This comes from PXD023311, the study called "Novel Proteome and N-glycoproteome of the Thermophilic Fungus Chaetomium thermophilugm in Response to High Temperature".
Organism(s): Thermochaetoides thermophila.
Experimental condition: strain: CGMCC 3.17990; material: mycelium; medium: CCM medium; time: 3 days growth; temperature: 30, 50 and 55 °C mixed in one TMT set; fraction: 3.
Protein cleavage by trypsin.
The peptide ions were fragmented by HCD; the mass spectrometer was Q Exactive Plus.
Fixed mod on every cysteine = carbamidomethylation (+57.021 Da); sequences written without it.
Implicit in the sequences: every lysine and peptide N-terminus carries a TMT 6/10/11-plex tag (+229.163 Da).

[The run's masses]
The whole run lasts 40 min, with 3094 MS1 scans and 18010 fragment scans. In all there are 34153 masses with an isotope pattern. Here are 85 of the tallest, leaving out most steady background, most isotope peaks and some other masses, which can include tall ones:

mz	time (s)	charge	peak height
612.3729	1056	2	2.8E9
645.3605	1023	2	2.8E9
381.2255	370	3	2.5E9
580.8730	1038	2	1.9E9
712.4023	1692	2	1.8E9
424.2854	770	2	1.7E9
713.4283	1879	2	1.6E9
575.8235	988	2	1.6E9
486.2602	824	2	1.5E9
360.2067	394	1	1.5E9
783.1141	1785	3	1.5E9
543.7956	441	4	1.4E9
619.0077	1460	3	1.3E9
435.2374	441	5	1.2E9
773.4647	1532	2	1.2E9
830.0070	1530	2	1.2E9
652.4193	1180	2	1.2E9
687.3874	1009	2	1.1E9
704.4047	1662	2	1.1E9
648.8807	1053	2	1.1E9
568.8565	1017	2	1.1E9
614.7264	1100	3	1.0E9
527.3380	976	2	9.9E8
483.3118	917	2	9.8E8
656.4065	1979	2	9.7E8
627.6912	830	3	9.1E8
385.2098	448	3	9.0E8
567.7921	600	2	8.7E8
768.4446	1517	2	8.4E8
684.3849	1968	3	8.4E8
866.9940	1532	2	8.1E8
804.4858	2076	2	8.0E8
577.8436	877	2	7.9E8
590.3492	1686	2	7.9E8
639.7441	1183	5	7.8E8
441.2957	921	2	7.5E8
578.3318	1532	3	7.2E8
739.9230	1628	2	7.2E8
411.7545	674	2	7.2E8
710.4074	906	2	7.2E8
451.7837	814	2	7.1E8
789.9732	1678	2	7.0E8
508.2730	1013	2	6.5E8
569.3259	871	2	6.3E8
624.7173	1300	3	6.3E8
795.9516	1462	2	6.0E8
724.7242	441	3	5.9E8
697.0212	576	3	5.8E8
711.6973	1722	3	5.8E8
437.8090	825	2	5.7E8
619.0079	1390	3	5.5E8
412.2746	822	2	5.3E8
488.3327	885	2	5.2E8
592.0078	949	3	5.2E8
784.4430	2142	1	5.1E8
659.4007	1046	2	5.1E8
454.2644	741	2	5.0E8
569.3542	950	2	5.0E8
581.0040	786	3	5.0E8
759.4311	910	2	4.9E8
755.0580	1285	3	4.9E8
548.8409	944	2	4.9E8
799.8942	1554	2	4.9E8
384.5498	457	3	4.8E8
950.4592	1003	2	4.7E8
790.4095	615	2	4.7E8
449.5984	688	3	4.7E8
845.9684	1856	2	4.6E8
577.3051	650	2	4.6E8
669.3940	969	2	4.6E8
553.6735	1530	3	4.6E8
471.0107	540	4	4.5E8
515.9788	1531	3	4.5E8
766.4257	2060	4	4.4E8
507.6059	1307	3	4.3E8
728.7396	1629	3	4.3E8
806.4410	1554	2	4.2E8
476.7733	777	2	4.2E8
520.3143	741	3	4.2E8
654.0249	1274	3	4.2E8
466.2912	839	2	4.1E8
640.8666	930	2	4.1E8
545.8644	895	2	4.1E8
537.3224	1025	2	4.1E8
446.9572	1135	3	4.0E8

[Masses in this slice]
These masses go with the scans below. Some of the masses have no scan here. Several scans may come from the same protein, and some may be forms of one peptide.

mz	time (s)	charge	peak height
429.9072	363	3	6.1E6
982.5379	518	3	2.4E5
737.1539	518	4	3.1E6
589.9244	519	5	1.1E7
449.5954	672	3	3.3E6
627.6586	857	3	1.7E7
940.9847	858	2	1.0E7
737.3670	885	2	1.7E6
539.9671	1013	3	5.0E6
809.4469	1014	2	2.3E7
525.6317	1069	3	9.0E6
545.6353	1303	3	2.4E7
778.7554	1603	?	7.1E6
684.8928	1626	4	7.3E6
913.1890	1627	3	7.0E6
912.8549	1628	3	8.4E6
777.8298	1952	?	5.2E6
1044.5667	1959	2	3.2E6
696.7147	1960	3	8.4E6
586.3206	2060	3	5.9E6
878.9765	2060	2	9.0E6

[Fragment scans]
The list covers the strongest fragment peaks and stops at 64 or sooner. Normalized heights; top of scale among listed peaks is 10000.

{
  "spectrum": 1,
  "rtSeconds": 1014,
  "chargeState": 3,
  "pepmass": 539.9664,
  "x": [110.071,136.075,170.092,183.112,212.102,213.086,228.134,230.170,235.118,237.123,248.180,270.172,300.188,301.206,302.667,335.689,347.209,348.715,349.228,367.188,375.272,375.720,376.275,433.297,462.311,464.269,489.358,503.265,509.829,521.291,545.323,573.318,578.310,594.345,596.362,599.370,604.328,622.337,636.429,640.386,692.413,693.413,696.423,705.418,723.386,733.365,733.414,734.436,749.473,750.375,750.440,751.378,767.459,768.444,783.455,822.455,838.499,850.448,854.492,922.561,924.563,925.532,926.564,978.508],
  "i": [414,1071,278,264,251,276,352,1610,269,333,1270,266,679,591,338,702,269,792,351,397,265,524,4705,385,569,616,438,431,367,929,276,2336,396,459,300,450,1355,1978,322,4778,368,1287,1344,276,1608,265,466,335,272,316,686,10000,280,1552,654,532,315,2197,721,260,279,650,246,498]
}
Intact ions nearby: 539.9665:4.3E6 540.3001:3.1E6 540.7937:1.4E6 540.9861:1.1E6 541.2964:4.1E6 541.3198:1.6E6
Annotation: 376.28 -> y1 +K, 270.17 -> y2²⁺ +Y, 640.39 -> y3 +T, 768.44 -> y4 +Q, 301.21 -> b1 +A, 464.27 -> b2 +Y, 521.29 -> b3 +G, 622.34 -> b4 +T, 751.38 -> b5 +E, 850.45 -> b6 +V, 978.51 -> b7 +Q, 750.44 -> y4-H2O, 375.72 -> y4-H2O²⁺, 604.33 -> b4-H2O, 733.37 -> b5-H2O, 594.35 -> a4, 723.39 -> a5, 822.46 -> a6, 228.13 -> int. VQ, 136.08 -> imm(Y), 230.17 -> cleaved tag
Interpretation: AYGTEVQTYK (99%)
Source protein: fructose-2,6-bisphosphate 2-phosphatase (CTHT_0000660, G0RYV0, Chaetomium thermophilum)

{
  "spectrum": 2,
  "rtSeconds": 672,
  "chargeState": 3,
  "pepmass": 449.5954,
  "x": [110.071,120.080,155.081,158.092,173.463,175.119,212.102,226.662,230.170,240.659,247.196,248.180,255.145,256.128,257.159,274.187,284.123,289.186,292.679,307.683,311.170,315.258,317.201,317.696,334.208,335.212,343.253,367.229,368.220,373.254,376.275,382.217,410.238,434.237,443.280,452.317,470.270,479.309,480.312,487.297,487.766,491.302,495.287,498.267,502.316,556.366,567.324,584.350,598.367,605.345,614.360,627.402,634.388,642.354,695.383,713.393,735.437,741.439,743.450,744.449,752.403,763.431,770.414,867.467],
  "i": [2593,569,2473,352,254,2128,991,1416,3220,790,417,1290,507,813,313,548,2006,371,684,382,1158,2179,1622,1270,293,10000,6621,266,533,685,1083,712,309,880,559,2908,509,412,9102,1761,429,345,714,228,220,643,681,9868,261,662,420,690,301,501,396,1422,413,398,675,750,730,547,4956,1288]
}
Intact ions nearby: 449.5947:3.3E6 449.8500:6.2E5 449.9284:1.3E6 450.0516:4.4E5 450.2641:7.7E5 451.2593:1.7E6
Annotation: 175.12 -> y1 +R, 274.19 -> y2 +V, 373.25 -> y3 +V, 487.30 -> y4 +N, 584.35 -> y5 +P, 292.68 -> y5²⁺, 713.39 -> y6 +E, 770.41 -> y7 +G, 867.47 -> y8 +P, 434.24 -> y8²⁺, 343.25 -> b1 +L, 480.31 -> b2 +H, 240.66 -> b2²⁺, 289.19 -> b3²⁺ +P, 634.39 -> b4 +G, 317.70 -> b4²⁺, 763.43 -> b5 +E, 382.22 -> b5²⁺, 487.77 -> b7²⁺ +PN, 158.09 -> y1-NH3, 257.16 -> y2-NH3, 470.27 -> y4-NH3, 567.32 -> y5-NH3, 695.38 -> y6-H2O, 752.40 -> y7-H2O, 315.26 -> a1, 452.32 -> a2, 735.44 -> a5, 155.08 -> int. PG, 212.10 -> int. PN, 284.12 -> int. PGE, 311.17 -> int. PNV, 410.24 -> int. PNVV, 110.07 -> imm(H), 230.17 -> cleaved tag
Interpretation: LHPGEPNVVR (99%)
Source protein: Type 2C protein phosphatase-like protein (CTHT_0005940, G0RY99, Chaetomium thermophilum)

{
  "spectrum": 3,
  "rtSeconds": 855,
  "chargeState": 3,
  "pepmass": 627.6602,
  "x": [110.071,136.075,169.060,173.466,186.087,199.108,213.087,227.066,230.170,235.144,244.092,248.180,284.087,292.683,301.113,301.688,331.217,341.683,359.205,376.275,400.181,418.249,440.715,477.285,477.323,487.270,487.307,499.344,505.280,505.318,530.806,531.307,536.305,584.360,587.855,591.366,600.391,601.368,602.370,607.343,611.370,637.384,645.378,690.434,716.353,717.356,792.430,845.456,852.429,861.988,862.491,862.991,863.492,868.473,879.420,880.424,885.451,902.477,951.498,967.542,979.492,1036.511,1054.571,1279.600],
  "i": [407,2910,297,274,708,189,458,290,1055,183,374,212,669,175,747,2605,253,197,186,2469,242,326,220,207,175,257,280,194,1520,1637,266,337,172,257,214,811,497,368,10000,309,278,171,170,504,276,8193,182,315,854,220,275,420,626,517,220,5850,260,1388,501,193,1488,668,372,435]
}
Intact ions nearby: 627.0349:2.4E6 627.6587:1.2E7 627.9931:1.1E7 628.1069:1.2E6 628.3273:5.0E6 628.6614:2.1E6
Annotation: 376.28 -> y1 +K, 505.32 -> y2 +E, 602.37 -> y3 +P, 301.69 -> y3²⁺, 359.21 -> y4²⁺ +D, 845.46 -> y5 +Q, 902.48 -> y6 +G, 331.22 -> b1 +T, 418.25 -> b2 +S, 505.28 -> b3 +S, 717.36 -> b5 +PD, 880.42 -> b6 +Y, 979.49 -> b7 +V, 1036.51 -> b8 +G, 1279.60 -> b10 +QD, 487.31 -> y2-H2O, 584.36 -> y3-H2O, 292.68 -> y3-H2O²⁺, 885.45 -> y6-NH3, 487.27 -> b3-H2O, 477.29 -> a3, 852.43 -> a6, 951.50 -> a7, 186.09 -> int. GQ, 213.09 -> int. PD, 244.09 -> int. QD, 301.11 -> int. GQD, 400.18 -> int. VGQD, 136.08 -> imm(Y), 230.17 -> cleaved tag
Interpretation: TSSPDYVGQDPEK (99%)
Source protein: fructose-2,6-bisphosphate 2-phosphatase (CTHT_0000660, G0RYV0, Chaetomium thermophilum)
Looks chimeric with: GAPGVAADVSHVNTK (3+), giving 477.32 -> y2, 591.37 -> y3, 611.37 -> b5, 690.43 -> y4, 868.47 -> b8, 967.54 -> b9, 1054.57 -> b10

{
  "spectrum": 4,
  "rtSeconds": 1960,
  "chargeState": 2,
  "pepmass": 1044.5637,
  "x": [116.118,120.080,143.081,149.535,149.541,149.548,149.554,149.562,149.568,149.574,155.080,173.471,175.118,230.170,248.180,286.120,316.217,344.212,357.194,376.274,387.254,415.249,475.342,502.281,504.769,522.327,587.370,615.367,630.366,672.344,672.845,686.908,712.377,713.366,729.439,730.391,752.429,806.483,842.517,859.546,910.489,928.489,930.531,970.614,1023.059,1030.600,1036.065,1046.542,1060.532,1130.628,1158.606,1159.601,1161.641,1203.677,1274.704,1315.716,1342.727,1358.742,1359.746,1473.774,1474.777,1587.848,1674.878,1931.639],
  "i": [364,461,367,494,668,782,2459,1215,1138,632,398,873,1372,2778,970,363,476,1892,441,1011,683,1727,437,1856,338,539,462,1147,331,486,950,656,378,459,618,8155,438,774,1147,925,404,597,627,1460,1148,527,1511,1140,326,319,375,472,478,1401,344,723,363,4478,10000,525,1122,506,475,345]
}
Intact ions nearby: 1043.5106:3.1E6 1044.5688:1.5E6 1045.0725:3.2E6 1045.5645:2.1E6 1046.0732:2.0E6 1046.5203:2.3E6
Annotation: 175.12 -> y1 +R, 930.53 -> y9, 1358.74 -> y13, 1473.77 -> y14 +D, 344.21 -> b1 +N, 415.25 -> b2 +A, 502.28 -> b3 +S, 615.37 -> b4 +L, 730.39 -> b5 +D, 928.49 -> b7 +PT, 1158.61 -> b9 +MV, 712.38 -> b5-H2O, 713.37 -> b5-NH3, 910.49 -> b7-H2O, 316.22 -> a1, 387.25 -> a2, 587.37 -> a4, 230.17 -> cleaved tag, 1159.60 -> b9 iso1
Interpretation: NASLDPTMVNALLTTAAR (90%)
Source protein: Zn(2)-C6 fungal-type domain-containing protein (CTHT_0031690, G0S4N9, Chaetomium thermophilum)

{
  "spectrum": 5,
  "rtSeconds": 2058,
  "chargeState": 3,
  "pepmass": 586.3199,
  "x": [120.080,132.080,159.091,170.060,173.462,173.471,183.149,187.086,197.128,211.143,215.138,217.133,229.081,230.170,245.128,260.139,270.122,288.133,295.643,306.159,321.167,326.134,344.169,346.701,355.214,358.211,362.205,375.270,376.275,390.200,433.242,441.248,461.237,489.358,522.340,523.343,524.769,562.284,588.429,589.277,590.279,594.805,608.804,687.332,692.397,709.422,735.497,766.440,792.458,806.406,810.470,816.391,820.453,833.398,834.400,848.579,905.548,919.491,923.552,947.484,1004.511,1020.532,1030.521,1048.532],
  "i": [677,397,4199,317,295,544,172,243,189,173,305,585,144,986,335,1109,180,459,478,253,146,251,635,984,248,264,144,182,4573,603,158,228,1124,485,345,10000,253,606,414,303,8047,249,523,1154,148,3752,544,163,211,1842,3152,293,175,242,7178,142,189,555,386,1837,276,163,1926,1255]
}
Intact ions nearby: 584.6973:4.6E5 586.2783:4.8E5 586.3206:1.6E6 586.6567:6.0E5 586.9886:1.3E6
Annotation: 376.28 -> y1 +K, 523.34 -> y2 +F, 709.42 -> y3 +W, 355.21 -> y3²⁺, 810.47 -> y4 +T, 923.55 -> y5 +L, 390.20 -> b1 +C, 461.24 -> b2 +A, 590.28 -> b3 +E, 687.33 -> b4 +P, 834.40 -> b5 +F, 947.48 -> b6 +L, 1048.53 -> b7 +T, 692.40 -> y3-NH3, 346.70 -> y3-NH3²⁺, 792.46 -> y4-H2O, 905.55 -> y5-H2O, 816.39 -> b5-H2O, 1030.52 -> b7-H2O, 362.21 -> a1, 433.24 -> a2, 562.28 -> a3, 806.41 -> a5, 919.49 -> a6, 1020.53 -> a7, 197.13 -> int. LT-H2O, 215.14 -> int. LT, 217.13 -> int. PF-CO, 245.13 -> int. PF, 260.14 -> int. TW-CO, 270.12 -> int. TW-H2O, 288.13 -> int. TW, 358.21 -> int. PFL, 120.08 -> imm(F), 159.09 -> imm(W), 230.17 -> cleaved tag
Interpretation: CAEPFLTWFK (99%)
Source protein: AB hydrolase-1 domain-containing protein (CTHT_0066880, G0SGM6, Chaetomium thermophilum)

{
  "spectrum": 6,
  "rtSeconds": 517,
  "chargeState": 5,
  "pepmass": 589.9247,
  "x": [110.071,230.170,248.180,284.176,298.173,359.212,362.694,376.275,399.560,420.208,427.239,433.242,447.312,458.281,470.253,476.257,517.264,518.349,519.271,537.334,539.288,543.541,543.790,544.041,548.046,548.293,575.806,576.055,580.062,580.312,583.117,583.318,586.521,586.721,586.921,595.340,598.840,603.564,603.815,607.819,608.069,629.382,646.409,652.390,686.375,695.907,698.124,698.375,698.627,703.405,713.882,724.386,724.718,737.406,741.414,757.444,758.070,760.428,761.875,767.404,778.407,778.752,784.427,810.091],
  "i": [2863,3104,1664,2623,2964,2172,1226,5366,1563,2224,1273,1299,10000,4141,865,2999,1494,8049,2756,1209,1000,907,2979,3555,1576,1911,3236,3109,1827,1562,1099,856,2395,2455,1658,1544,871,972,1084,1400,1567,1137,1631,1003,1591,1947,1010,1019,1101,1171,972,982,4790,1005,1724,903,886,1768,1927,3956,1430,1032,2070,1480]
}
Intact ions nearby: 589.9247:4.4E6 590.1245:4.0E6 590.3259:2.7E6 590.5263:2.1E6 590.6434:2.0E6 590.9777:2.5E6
Annotation: 376.28 -> y1 +K, 447.31 -> y2 +A, 518.35 -> y3 +A, 646.41 -> y4 +Q, 652.39 -> y8²⁺, 695.91 -> y9²⁺ +S, 760.43 -> y10²⁺ +E, 741.41 -> y14³⁺, 784.43 -> y15³⁺ +E, 359.21 -> b1 +E, 458.28 -> b2 +V, 595.34 -> b3 +H, 298.17 -> b3²⁺, 724.39 -> b4 +E, 362.69 -> b4²⁺, 420.21 -> b5²⁺ +D, 598.84 -> b6²⁺ +K, 399.56 -> b6³⁺, 433.24 -> b7³⁺ +T, 713.88 -> b8²⁺ +E, 476.26 -> b8³⁺, 778.41 -> b9²⁺ +E, 519.27 -> b9³⁺, 686.38 -> b12³⁺ +SGK, 724.72 -> b13³⁺ +D, 767.40 -> b14³⁺ +Q, 810.09 -> b15³⁺ +Q, 629.38 -> y4-NH3, 757.44 -> y5-NH3, 586.52 -> parent-NH3⁵⁺, 110.07 -> imm(H), 230.17 -> cleaved tag, 586.72 -> parent-NH3⁵⁺ iso1, 586.92 -> parent-NH3⁵⁺ iso2
Interpretation: EVHEDKTEESGKDQQAAK (99%)
Source protein: tRNA (guanine(26)-N(2))-dimethyltransferase (CTHT_0038300, G0S8J4, Chaetomium thermophilum)

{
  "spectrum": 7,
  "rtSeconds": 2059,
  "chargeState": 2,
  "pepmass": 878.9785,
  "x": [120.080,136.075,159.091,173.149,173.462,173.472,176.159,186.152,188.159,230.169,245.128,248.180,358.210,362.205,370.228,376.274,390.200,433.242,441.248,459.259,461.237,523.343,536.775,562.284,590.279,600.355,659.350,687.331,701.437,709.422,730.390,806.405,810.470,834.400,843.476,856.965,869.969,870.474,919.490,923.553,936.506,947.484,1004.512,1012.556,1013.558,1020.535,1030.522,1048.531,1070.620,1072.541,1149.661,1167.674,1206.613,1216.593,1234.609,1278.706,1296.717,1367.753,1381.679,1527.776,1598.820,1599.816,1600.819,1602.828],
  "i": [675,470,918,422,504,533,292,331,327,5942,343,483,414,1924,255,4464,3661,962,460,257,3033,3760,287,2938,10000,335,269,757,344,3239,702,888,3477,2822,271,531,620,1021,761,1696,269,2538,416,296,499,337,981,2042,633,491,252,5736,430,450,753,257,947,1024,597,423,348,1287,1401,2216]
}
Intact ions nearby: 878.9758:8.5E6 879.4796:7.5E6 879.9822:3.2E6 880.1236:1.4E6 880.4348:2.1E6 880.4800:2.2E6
Same neutral mass as scan 5, at another charge and at about the same time. Shared peaks include that scan's b5, b6, b7, y1, y2, y3, y4 and y5.
Annotation: 376.27 -> y1 +K, 523.34 -> y2 +F, 709.42 -> y3 +W, 810.47 -> y4 +T, 923.55 -> y5 +L, 1070.62 -> y6 +F, 1167.67 -> y7 +P, 1296.72 -> y8 +E, 1367.75 -> y9 +A, 390.20 -> b1 +C, 461.24 -> b2 +A, 590.28 -> b3 +E, 687.33 -> b4 +P, 834.40 -> b5 +F, 947.48 -> b6 +L, 1048.53 -> b7 +T, 1234.61 -> b8 +W, 1381.68 -> b9 +F, 1149.66 -> y7-H2O, 1278.71 -> y8-H2O, 1030.52 -> b7-H2O, 1216.59 -> b8-H2O, 362.21 -> a1, 433.24 -> a2, 562.28 -> a3, 806.41 -> a5, 919.49 -> a6, 1020.54 -> a7, 1206.61 -> a8, 869.97 -> parent-H2O²⁺, 245.13 -> int. PF, 358.21 -> int. PFL, 459.26 -> int. PFLT, 120.08 -> imm(F), 159.09 -> imm(W), 230.17 -> cleaved tag, 870.47 -> parent-H2O²⁺ iso1
Interpretation: CAEPFLTWFK (99%)
Source protein: AB hydrolase-1 domain-containing protein (CTHT_0066880, G0SGM6, Chaetomium thermophilum)

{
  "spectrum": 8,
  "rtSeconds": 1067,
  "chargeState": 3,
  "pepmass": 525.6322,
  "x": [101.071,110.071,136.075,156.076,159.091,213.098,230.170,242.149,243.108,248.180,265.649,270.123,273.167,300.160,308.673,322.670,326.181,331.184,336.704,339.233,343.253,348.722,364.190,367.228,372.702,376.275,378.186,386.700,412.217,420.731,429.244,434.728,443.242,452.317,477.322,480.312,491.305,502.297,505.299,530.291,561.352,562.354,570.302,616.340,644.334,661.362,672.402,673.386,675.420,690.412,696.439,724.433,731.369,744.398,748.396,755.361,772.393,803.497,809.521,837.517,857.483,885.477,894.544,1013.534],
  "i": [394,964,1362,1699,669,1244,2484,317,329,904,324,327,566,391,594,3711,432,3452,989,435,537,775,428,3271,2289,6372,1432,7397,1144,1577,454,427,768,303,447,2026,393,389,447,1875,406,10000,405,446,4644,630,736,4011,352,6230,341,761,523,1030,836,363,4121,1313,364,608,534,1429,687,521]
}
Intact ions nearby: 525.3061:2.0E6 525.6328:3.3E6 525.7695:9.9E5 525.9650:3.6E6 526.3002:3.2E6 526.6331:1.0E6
Annotation: 376.28 -> y1 +K, 562.35 -> y2 +W, 690.41 -> y3 +Q, 803.50 -> y4 +L, 367.23 -> b1 +H, 530.29 -> b2 +Y, 265.65 -> b2²⁺, 644.33 -> b3 +N, 322.67 -> b3²⁺, 772.39 -> b4 +Q, 386.70 -> b4²⁺, 885.48 -> b5 +L, 443.24 -> b5²⁺, 1013.53 -> b6 +Q, 273.17 -> y2-NH3²⁺, 672.40 -> y3-H2O, 673.39 -> y3-NH3, 755.36 -> b4-NH3, 378.19 -> b4-NH3²⁺, 434.73 -> b5-NH3²⁺, 339.23 -> a1, 502.30 -> a2, 616.34 -> a3, 744.40 -> a4, 857.48 -> a5, 242.15 -> int. QL, 243.11 -> int. NQ, 101.07 -> imm(Q), 110.07 -> imm(H), 136.08 -> imm(Y), 159.09 -> imm(W), 230.17 -> cleaved tag
Interpretation: HYNQLQWK (99%)
Source protein: fructose-2,6-bisphosphate 2-phosphatase (CTHT_0000660, G0RYV0, Chaetomium thermophilum)

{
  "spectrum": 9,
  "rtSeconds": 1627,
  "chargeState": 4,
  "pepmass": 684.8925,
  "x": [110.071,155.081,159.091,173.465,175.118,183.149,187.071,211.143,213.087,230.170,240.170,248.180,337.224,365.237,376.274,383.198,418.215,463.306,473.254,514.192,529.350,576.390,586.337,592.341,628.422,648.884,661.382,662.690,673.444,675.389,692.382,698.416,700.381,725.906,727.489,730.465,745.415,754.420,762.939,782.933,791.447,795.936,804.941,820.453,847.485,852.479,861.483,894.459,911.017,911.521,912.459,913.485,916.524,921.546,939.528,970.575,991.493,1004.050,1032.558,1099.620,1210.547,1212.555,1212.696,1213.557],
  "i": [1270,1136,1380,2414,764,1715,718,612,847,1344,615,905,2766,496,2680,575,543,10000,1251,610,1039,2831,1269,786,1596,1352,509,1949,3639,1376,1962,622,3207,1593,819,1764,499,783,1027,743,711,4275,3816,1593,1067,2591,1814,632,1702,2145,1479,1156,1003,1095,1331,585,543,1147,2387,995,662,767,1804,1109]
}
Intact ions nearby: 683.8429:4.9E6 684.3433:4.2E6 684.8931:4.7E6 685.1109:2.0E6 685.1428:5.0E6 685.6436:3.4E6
Annotation: 376.27 -> y1 +K, 463.31 -> y2 +S, 576.39 -> y3 +I, 673.44 -> y4 +P, 337.22 -> y4²⁺, 730.47 -> y5 +G, 916.52 -> y7 +GE, 529.35 -> b3 +SVL, 628.42 -> b4 +V, 727.49 -> b5 +V, 970.58 -> b8 +GAD, 1099.62 -> b9 +E, 1212.70 -> b10 +L, 675.39 -> b11²⁺ +H, 725.91 -> b12²⁺ +T, 754.42 -> b13²⁺ +G, 804.94 -> b14²⁺ +T, 861.48 -> b15²⁺ +I, 911.02 -> b16²⁺ +V, 939.53 -> b17²⁺ +G, 1004.05 -> b18²⁺ +E, 1032.56 -> b19²⁺ +G, 745.42 -> b13-H2O²⁺, 795.94 -> b14-H2O²⁺, 852.48 -> b15-H2O²⁺, 155.08 -> int. GP, 183.15 -> int. PI-CO, 187.07 -> int. AD, 211.14 -> int. PI, 110.07 -> imm(H), 230.17 -> cleaved tag, 911.52 -> b16²⁺ iso1
Interpretation: SVLVVGADELHTGTIVGEGPISK (99%)
Source protein: Type 2C protein phosphatase-like protein (CTHT_0005940, G0RY99, Chaetomium thermophilum)

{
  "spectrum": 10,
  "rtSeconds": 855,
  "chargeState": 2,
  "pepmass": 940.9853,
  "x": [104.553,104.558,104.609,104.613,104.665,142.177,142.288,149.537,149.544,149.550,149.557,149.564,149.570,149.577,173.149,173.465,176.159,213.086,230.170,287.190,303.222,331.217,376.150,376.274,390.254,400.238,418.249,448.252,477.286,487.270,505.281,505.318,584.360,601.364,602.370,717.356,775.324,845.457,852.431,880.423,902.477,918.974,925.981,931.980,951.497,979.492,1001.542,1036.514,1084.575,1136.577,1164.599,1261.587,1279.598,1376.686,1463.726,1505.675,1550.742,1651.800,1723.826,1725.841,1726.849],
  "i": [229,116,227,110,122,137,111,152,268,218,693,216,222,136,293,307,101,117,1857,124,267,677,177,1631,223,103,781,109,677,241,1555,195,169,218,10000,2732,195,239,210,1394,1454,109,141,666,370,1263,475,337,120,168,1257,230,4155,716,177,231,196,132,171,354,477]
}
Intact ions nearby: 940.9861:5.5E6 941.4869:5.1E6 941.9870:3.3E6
The same neutral mass as scan 3, in a different charge state and at about the same time. Recurring here: scan 3's b7, b8, b10, y1, y2, y3, y5 and y6.
Annotation: 376.27 -> y1 +K, 505.32 -> y2 +E, 602.37 -> y3 +P, 845.46 -> y5 +QD, 902.48 -> y6 +G, 1001.54 -> y7 +V, 1164.60 -> y8 +Y, 1376.69 -> y10 +PD, 1463.73 -> y11 +S, 1550.74 -> y12 +S, 331.22 -> b1 +T, 418.25 -> b2 +S, 505.28 -> b3 +S, 717.36 -> b5 +PD, 880.42 -> b6 +Y, 979.49 -> b7 +V, 1036.51 -> b8 +G, 1279.60 -> b10 +QD, 584.36 -> y3-H2O, 400.24 -> b2-H2O, 487.27 -> b3-H2O, 1261.59 -> b10-H2O, 303.22 -> a1, 390.25 -> a2, 477.29 -> a3, 852.43 -> a6, 951.50 -> a7, 931.98 -> parent-H2O²⁺, 213.09 -> int. PD, 376.15 -> int. PDY, 230.17 -> cleaved tag
Interpretation: TSSPDYVGQDPEK (99%)
Source protein: fructose-2,6-bisphosphate 2-phosphatase (CTHT_0000660, G0RYV0, Chaetomium thermophilum)

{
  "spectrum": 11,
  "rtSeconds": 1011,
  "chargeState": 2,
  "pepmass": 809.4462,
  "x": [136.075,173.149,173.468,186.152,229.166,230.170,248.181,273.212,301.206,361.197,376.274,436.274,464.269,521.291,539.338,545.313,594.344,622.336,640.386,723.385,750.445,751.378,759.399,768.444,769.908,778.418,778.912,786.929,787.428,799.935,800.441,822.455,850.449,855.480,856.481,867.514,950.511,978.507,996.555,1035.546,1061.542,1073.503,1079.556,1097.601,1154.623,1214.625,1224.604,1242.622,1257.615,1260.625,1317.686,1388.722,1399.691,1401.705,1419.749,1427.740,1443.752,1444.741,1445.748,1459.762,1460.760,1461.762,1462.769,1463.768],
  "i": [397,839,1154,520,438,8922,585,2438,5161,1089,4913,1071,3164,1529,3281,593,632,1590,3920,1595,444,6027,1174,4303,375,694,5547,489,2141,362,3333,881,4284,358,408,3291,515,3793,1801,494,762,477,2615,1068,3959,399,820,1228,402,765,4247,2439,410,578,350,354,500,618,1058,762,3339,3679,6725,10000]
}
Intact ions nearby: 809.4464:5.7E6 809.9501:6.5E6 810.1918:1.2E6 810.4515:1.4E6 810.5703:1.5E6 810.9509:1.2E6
The same neutral mass as scan 1, in a different charge state and at about the same time. Shared peaks include scan 1's b3, b4, b5, b6, b7, y1, y3 and y4.
Annotation: 376.27 -> y1 +K, 539.34 -> y2 +Y, 640.39 -> y3 +T, 768.44 -> y4 +Q, 867.51 -> y5 +V, 996.56 -> y6 +E, 1097.60 -> y7 +T, 1154.62 -> y8 +G, 1317.69 -> y9 +Y, 301.21 -> b1 +A, 464.27 -> b2 +Y, 521.29 -> b3 +G, 622.34 -> b4 +T, 751.38 -> b5 +E, 850.45 -> b6 +V, 978.51 -> b7 +Q, 1079.56 -> b8 +T, 1242.62 -> b9 +Y, 1061.54 -> b8-H2O, 1224.60 -> b9-H2O, 273.21 -> a1, 436.27 -> a2, 594.34 -> a4, 723.39 -> a5, 822.46 -> a6, 950.51 -> a7, 1214.63 -> a9, 800.44 -> parent-H2O²⁺, 136.08 -> imm(Y), 230.17 -> cleaved tag
Interpretation: AYGTEVQTYK (99%)
Source protein: fructose-2,6-bisphosphate 2-phosphatase (CTHT_0000660, G0RYV0, Chaetomium thermophilum)

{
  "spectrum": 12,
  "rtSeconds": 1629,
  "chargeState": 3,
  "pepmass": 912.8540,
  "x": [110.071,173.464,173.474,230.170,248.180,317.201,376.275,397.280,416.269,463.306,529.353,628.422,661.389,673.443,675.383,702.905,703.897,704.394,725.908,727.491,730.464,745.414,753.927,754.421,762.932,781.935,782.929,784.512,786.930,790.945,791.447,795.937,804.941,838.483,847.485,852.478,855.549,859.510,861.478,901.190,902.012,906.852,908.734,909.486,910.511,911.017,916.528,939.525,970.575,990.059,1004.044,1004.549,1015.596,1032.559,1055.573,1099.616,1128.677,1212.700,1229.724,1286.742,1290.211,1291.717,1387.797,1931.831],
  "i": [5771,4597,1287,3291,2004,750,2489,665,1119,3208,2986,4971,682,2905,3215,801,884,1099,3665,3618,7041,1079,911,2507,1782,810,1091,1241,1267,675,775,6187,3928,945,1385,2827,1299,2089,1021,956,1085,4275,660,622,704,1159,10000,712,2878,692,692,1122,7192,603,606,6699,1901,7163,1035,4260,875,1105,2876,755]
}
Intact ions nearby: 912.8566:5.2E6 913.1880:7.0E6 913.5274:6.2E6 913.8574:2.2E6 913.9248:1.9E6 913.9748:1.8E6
Same neutral mass as scan 9, at another charge and at about the same time. Recurring here: scan 9's b17²⁺, b18²⁺, b19²⁺, y1, y2, y4, y5 and y7.
Annotation: 376.28 -> y1 +K, 463.31 -> y2 +S, 673.44 -> y4 +PI, 730.46 -> y5 +G, 859.51 -> y6 +E, 916.53 -> y7 +G, 1015.60 -> y8 +V, 1128.68 -> y9 +I, 1229.72 -> y10 +T, 1286.74 -> y11 +G, 1387.80 -> y12 +T, 762.93 -> y13²⁺ +H, 317.20 -> b1 +S, 416.27 -> b2 +V, 529.35 -> b3 +L, 628.42 -> b4 +V, 727.49 -> b5 +V, 784.51 -> b6 +G, 855.55 -> b7 +A, 970.58 -> b8 +D, 1099.62 -> b9 +E, 1212.70 -> b10 +L, 675.38 -> b11²⁺ +H, 725.91 -> b12²⁺ +T, 754.42 -> b13²⁺ +G, 804.94 -> b14²⁺ +T, 861.48 -> b15²⁺ +I, 911.02 -> b16²⁺ +V, 939.53 -> b17²⁺ +G, 1004.04 -> b18²⁺ +E, 1032.56 -> b19²⁺ +G, 753.93 -> y13-H2O²⁺, 745.41 -> b13-H2O²⁺, 795.94 -> b14-H2O²⁺, 852.48 -> b15-H2O²⁺, 902.01 -> b16-H2O²⁺, 906.85 -> parent-H2O³⁺, 110.07 -> imm(H), 230.17 -> cleaved tag, 1004.55 -> b18²⁺ iso1
Interpretation: SVLVVGADELHTGTIVGEGPISK (99%)
Source protein: Type 2C protein phosphatase-like protein (CTHT_0005940, G0RY99, Chaetomium thermophilum)

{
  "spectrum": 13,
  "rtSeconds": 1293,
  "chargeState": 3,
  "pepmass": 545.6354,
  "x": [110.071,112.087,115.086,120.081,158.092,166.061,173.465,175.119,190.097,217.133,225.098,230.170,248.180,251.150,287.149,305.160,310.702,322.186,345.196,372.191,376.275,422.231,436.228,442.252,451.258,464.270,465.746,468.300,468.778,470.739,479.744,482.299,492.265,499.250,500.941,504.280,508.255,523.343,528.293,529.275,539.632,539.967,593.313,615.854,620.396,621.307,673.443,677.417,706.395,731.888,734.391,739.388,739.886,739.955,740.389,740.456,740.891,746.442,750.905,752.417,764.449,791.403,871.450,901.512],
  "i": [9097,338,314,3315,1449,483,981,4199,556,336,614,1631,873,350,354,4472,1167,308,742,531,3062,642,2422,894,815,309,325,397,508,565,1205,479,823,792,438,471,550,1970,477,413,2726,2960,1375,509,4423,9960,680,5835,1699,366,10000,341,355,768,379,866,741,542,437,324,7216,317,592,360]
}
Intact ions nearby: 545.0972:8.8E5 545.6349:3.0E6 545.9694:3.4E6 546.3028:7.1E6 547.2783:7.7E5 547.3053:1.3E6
Annotation: 376.28 -> y1 +K, 523.34 -> y2 +F, 620.40 -> y3 +P, 310.70 -> y3²⁺, 677.42 -> y4 +G, 764.45 -> y5 +S, 901.51 -> y6 +H, 451.26 -> y6²⁺, 345.20 -> b1 +D, 492.27 -> b2 +F, 621.31 -> b3 +E, 734.39 -> b4 +I, 871.45 -> b5 +H, 436.23 -> b5²⁺, 479.74 -> b6²⁺ +S, 508.26 -> b7²⁺ +G, 746.44 -> y5-H2O, 442.25 -> y6-H2O²⁺, 470.74 -> b6-H2O²⁺, 499.25 -> b7-H2O²⁺, 464.27 -> a2, 593.31 -> a3, 706.40 -> a4, 539.63 -> parent-H2O³⁺, 225.10 -> int. HS, 251.15 -> int. IH, 110.07 -> imm(H), 120.08 -> imm(F), 230.17 -> cleaved tag, 539.97 -> parent-H2O³⁺ iso1
Interpretation: DFEIHSGPFK (99%)
Source protein: Putative oxysterol binding protein (CTHT_0010330, G0S0K4, Chaetomium thermophilum)

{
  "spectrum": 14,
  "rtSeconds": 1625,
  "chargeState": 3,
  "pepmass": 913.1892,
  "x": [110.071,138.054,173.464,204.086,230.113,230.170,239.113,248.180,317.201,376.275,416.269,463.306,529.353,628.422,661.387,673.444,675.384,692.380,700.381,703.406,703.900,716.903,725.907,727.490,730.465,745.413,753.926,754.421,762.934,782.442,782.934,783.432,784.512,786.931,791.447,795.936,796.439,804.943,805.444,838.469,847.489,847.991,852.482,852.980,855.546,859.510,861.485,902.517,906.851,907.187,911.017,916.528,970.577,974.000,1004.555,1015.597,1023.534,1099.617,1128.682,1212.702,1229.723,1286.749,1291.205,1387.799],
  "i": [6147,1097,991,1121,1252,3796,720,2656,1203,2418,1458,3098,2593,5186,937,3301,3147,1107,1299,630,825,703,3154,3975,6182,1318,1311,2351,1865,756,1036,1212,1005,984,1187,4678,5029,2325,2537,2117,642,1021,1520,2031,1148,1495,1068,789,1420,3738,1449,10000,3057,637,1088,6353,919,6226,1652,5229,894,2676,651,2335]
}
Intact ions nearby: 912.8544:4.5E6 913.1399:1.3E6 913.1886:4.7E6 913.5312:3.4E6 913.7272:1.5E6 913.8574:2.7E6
Annotation: 376.28 -> y1 +K, 463.31 -> y2 +S, 673.44 -> y4 +PI, 730.47 -> y5 +G, 859.51 -> y6 +E, 916.53 -> y7 +G, 1015.60 -> y8 +V, 1128.68 -> y9 +I, 1229.72 -> y10 +T, 1286.75 -> y11 +G, 1387.80 -> y12 +T, 762.93 -> y13²⁺ +H, 317.20 -> b1 +S, 416.27 -> b2 +V, 529.35 -> b3 +L, 628.42 -> b4 +V, 727.49 -> b5 +V, 784.51 -> b6 +G, 855.55 -> b7 +A, 970.58 -> b8 +D, 1099.62 -> b9 +E, 1212.70 -> b10 +L, 675.38 -> b11²⁺ +H, 725.91 -> b12²⁺ +T, 754.42 -> b13²⁺ +G, 804.94 -> b14²⁺ +T, 861.49 -> b15²⁺ +I, 911.02 -> b16²⁺ +V, 753.93 -> y13-H2O²⁺, 716.90 -> b12-H2O²⁺, 745.41 -> b13-H2O²⁺, 795.94 -> b14-H2O²⁺, 852.48 -> b15-H2O²⁺, 906.85 -> parent-H2O³⁺, 907.19 -> parent-NH3³⁺, 239.11 -> int. HT, 110.07 -> imm(H), 230.17 -> cleaved tag, 796.44 -> b14-H2O²⁺ iso1, 805.44 -> b14²⁺ iso1, 852.98 -> b15-H2O²⁺ iso1
Interpretation: SVLVVGADELHTGTIVGEGPISK via the M+1 peak (99%)
Source protein: Type 2C protein phosphatase-like protein (CTHT_0005940, G0RY99, Chaetomium thermophilum)

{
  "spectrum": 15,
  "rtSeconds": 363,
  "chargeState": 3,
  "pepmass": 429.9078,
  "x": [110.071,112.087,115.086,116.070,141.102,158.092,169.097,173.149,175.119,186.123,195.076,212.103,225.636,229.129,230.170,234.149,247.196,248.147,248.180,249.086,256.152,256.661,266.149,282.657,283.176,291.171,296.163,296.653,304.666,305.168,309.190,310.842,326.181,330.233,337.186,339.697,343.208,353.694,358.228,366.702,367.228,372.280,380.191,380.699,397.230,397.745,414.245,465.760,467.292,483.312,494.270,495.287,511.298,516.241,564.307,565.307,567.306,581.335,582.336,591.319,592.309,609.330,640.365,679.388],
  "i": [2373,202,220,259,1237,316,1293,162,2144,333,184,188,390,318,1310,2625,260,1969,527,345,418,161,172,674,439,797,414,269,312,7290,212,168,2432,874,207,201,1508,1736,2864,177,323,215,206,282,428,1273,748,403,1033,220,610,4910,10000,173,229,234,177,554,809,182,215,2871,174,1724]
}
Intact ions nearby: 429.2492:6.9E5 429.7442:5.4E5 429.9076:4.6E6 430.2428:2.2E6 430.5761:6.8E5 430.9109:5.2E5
Annotation: 175.12 -> y1 +R, 343.21 -> y3 +PA, 414.25 -> y4 +A, 511.30 -> y5 +P, 256.15 -> y5²⁺, 582.34 -> y6 +A, 679.39 -> y7 +P, 358.23 -> b1 +Q, 495.29 -> b2 +H, 248.15 -> b2²⁺, 609.33 -> b3 +N, 305.17 -> b3²⁺, 353.69 -> b4²⁺ +P, 158.09 -> y1-NH3, 229.13 -> y2-NH3, 326.18 -> y3-NH3, 494.27 -> y5-NH3, 565.31 -> y6-NH3, 591.32 -> b3-H2O, 592.31 -> b3-NH3, 296.16 -> b3-H2O²⁺, 296.65 -> b3-NH3²⁺, 380.70 -> b5-NH3²⁺, 330.23 -> a1, 467.29 -> a2, 581.34 -> a3, 141.10 -> int. PA-CO, 169.10 -> int. PA, 212.10 -> int. NP, 266.15 -> int. PAP, 337.19 -> int. PAPA, 380.19 -> int. NPAP, 110.07 -> imm(H), 112.09 -> imm(R-NH3), 230.17 -> cleaved tag
Interpretation: QHNPAPAPAR (99%)
Source protein: Nucleoporin NUP57 (NUP57, G0S0R2, Chaetomium thermophilum)

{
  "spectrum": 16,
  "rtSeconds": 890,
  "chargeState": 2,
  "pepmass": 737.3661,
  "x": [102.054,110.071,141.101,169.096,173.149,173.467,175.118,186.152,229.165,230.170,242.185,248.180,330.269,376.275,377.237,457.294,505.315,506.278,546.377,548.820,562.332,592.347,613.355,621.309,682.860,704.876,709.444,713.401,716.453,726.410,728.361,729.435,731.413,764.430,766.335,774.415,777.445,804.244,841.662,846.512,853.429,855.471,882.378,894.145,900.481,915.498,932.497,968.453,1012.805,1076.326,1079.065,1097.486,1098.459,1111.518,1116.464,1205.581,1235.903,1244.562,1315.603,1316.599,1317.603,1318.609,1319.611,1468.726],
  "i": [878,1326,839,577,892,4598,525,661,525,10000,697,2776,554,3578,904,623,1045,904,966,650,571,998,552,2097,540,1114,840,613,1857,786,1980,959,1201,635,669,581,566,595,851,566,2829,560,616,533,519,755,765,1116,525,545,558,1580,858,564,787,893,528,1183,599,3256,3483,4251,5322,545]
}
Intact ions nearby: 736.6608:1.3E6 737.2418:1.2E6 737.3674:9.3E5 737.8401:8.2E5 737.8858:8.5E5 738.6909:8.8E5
Annotation: 376.28 -> y1 +K, 505.32 -> y2 +E, 592.35 -> y3 +S, 853.43 -> y5 +CT, 968.45 -> y6 +D, 1097.49 -> y7 +E, 377.24 -> b1 +F, 506.28 -> b2 +E, 621.31 -> b3 +D, 882.38 -> b5 +CT, 1098.46 -> b7 +SE, 728.36 -> parent-H2O²⁺, 102.05 -> imm(E), 230.17 -> cleaved tag
Interpretation: FEDCTSEK (99%)
Source protein: RNA helicase (CTHT_0063660, G0SEG4, Chaetomium thermophilum)

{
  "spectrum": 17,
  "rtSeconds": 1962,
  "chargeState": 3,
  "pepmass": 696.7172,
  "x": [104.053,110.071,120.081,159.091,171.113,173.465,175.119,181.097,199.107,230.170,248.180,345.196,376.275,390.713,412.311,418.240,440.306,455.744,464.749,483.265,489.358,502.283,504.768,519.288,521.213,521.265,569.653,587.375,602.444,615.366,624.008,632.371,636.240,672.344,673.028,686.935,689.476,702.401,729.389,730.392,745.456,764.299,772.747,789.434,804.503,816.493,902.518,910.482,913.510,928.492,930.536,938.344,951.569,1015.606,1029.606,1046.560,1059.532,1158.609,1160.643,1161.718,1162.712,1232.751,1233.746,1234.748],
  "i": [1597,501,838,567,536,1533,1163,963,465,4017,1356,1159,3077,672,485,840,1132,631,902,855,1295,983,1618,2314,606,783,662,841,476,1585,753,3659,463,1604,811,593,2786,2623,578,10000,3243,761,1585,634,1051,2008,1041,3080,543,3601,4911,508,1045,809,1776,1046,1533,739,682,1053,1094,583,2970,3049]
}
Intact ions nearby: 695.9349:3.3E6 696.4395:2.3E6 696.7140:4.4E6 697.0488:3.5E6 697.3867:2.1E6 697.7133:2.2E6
The same neutral mass as scan 4, at another charge and at about the same time. Recurring here: that scan's b3, b4, b5, b7, b9, y1 and y9.
Annotation: 175.12 -> y1 +R, 418.24 -> y4 +TAA, 519.29 -> y5 +T, 632.37 -> y6 +L, 745.46 -> y7 +L, 816.49 -> y8 +A, 930.54 -> y9 +N, 1029.61 -> y10 +V, 1160.64 -> y11 +M, 502.28 -> b3 +NAS, 615.37 -> b4 +L, 730.39 -> b5 +D, 928.49 -> b7 +PT, 1059.53 -> b8 +M, 1158.61 -> b9 +V, 913.51 -> y9-NH3, 910.48 -> b7-H2O, 702.40 -> a5, 171.11 -> int. PT-CO, 181.10 -> int. PT-H2O, 199.11 -> int. PT, 104.05 -> imm(M), 230.17 -> cleaved tag
Interpretation: NASLDPTMVNALLTTAAR (99%)
Source protein: Zn(2)-C6 fungal-type domain-containing protein (CTHT_0031690, G0S4N9, Chaetomium thermophilum)

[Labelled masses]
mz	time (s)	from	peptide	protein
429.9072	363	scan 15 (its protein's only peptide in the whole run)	QHNPAPAPAR	NUP57 (rests on one peptide)
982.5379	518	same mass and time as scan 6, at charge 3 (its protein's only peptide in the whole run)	EVHEDKTEESGKDQQAAK	tRNA (guanine(26)-N(2))-dimethyltransferase (G0S8J4) (rests on one peptide)
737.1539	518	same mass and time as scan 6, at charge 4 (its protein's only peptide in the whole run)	EVHEDKTEESGKDQQAAK	tRNA (guanine(26)-N(2))-dimethyltransferase (G0S8J4) (rests on one peptide)
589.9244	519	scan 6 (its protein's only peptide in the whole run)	EVHEDKTEESGKDQQAAK	tRNA (guanine(26)-N(2))-dimethyltransferase (G0S8J4) (rests on one peptide)
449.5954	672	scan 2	LHPGEPNVVR	Type 2C protein phosphatase-like protein (G0RY99)
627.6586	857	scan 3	TSSPDYVGQDPEK	fructose-2,6-bisphosphate 2-phosphatase (G0RYV0)
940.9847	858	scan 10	TSSPDYVGQDPEK	fructose-2,6-bisphosphate 2-phosphatase (G0RYV0)
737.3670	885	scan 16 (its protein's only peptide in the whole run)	FEDCTSEK	RNA helicase (G0SEG4) (rests on one peptide)
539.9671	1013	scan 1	AYGTEVQTYK	fructose-2,6-bisphosphate 2-phosphatase (G0RYV0)
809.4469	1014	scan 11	AYGTEVQTYK	fructose-2,6-bisphosphate 2-phosphatase (G0RYV0)
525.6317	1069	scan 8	HYNQLQWK	fructose-2,6-bisphosphate 2-phosphatase (G0RYV0)
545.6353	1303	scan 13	DFEIHSGPFK	Putative oxysterol binding protein (G0S0K4)
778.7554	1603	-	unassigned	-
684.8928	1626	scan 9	SVLVVGADELHTGTIVGEGPISK	Type 2C protein phosphatase-like protein (G0RY99)
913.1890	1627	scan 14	SVLVVGADELHTGTIVGEGPISK via the M+1 peak	Type 2C protein phosphatase-like protein (G0RY99)
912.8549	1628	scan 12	SVLVVGADELHTGTIVGEGPISK	Type 2C protein phosphatase-like protein (G0RY99)
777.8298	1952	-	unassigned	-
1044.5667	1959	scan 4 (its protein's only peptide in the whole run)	NASLDPTMVNALLTTAAR	Zn(2)-C6 fungal-type domain-containing protein (G0S4N9) (rests on one peptide)
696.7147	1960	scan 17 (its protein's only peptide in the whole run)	NASLDPTMVNALLTTAAR	Zn(2)-C6 fungal-type domain-containing protein (G0S4N9) (rests on one peptide)
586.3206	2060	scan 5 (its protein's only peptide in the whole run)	CAEPFLTWFK	AB hydrolase-1 domain-containing protein (G0SGM6) (rests on one peptide)
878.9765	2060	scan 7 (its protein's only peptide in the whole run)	CAEPFLTWFK	AB hydrolase-1 domain-containing protein (G0SGM6) (rests on one peptide)

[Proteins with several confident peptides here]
- Scans 1, 3, 8, 10 and 11: 3 peptides of fructose-2,6-bisphosphate 2-phosphatase (CTHT_0000660, G0RYV0, Chaetomium thermophilum). These scans cover residues 150-162, 296-303 and 408-417 of its 444 residues.
- Scans 2, 9, 12 and 14: 2 peptides of Type 2C protein phosphatase-like protein (CTHT_0005940, G0RY99, Chaetomium thermophilum). These scans cover residues 146-168 and 390-399 of its 639 residues.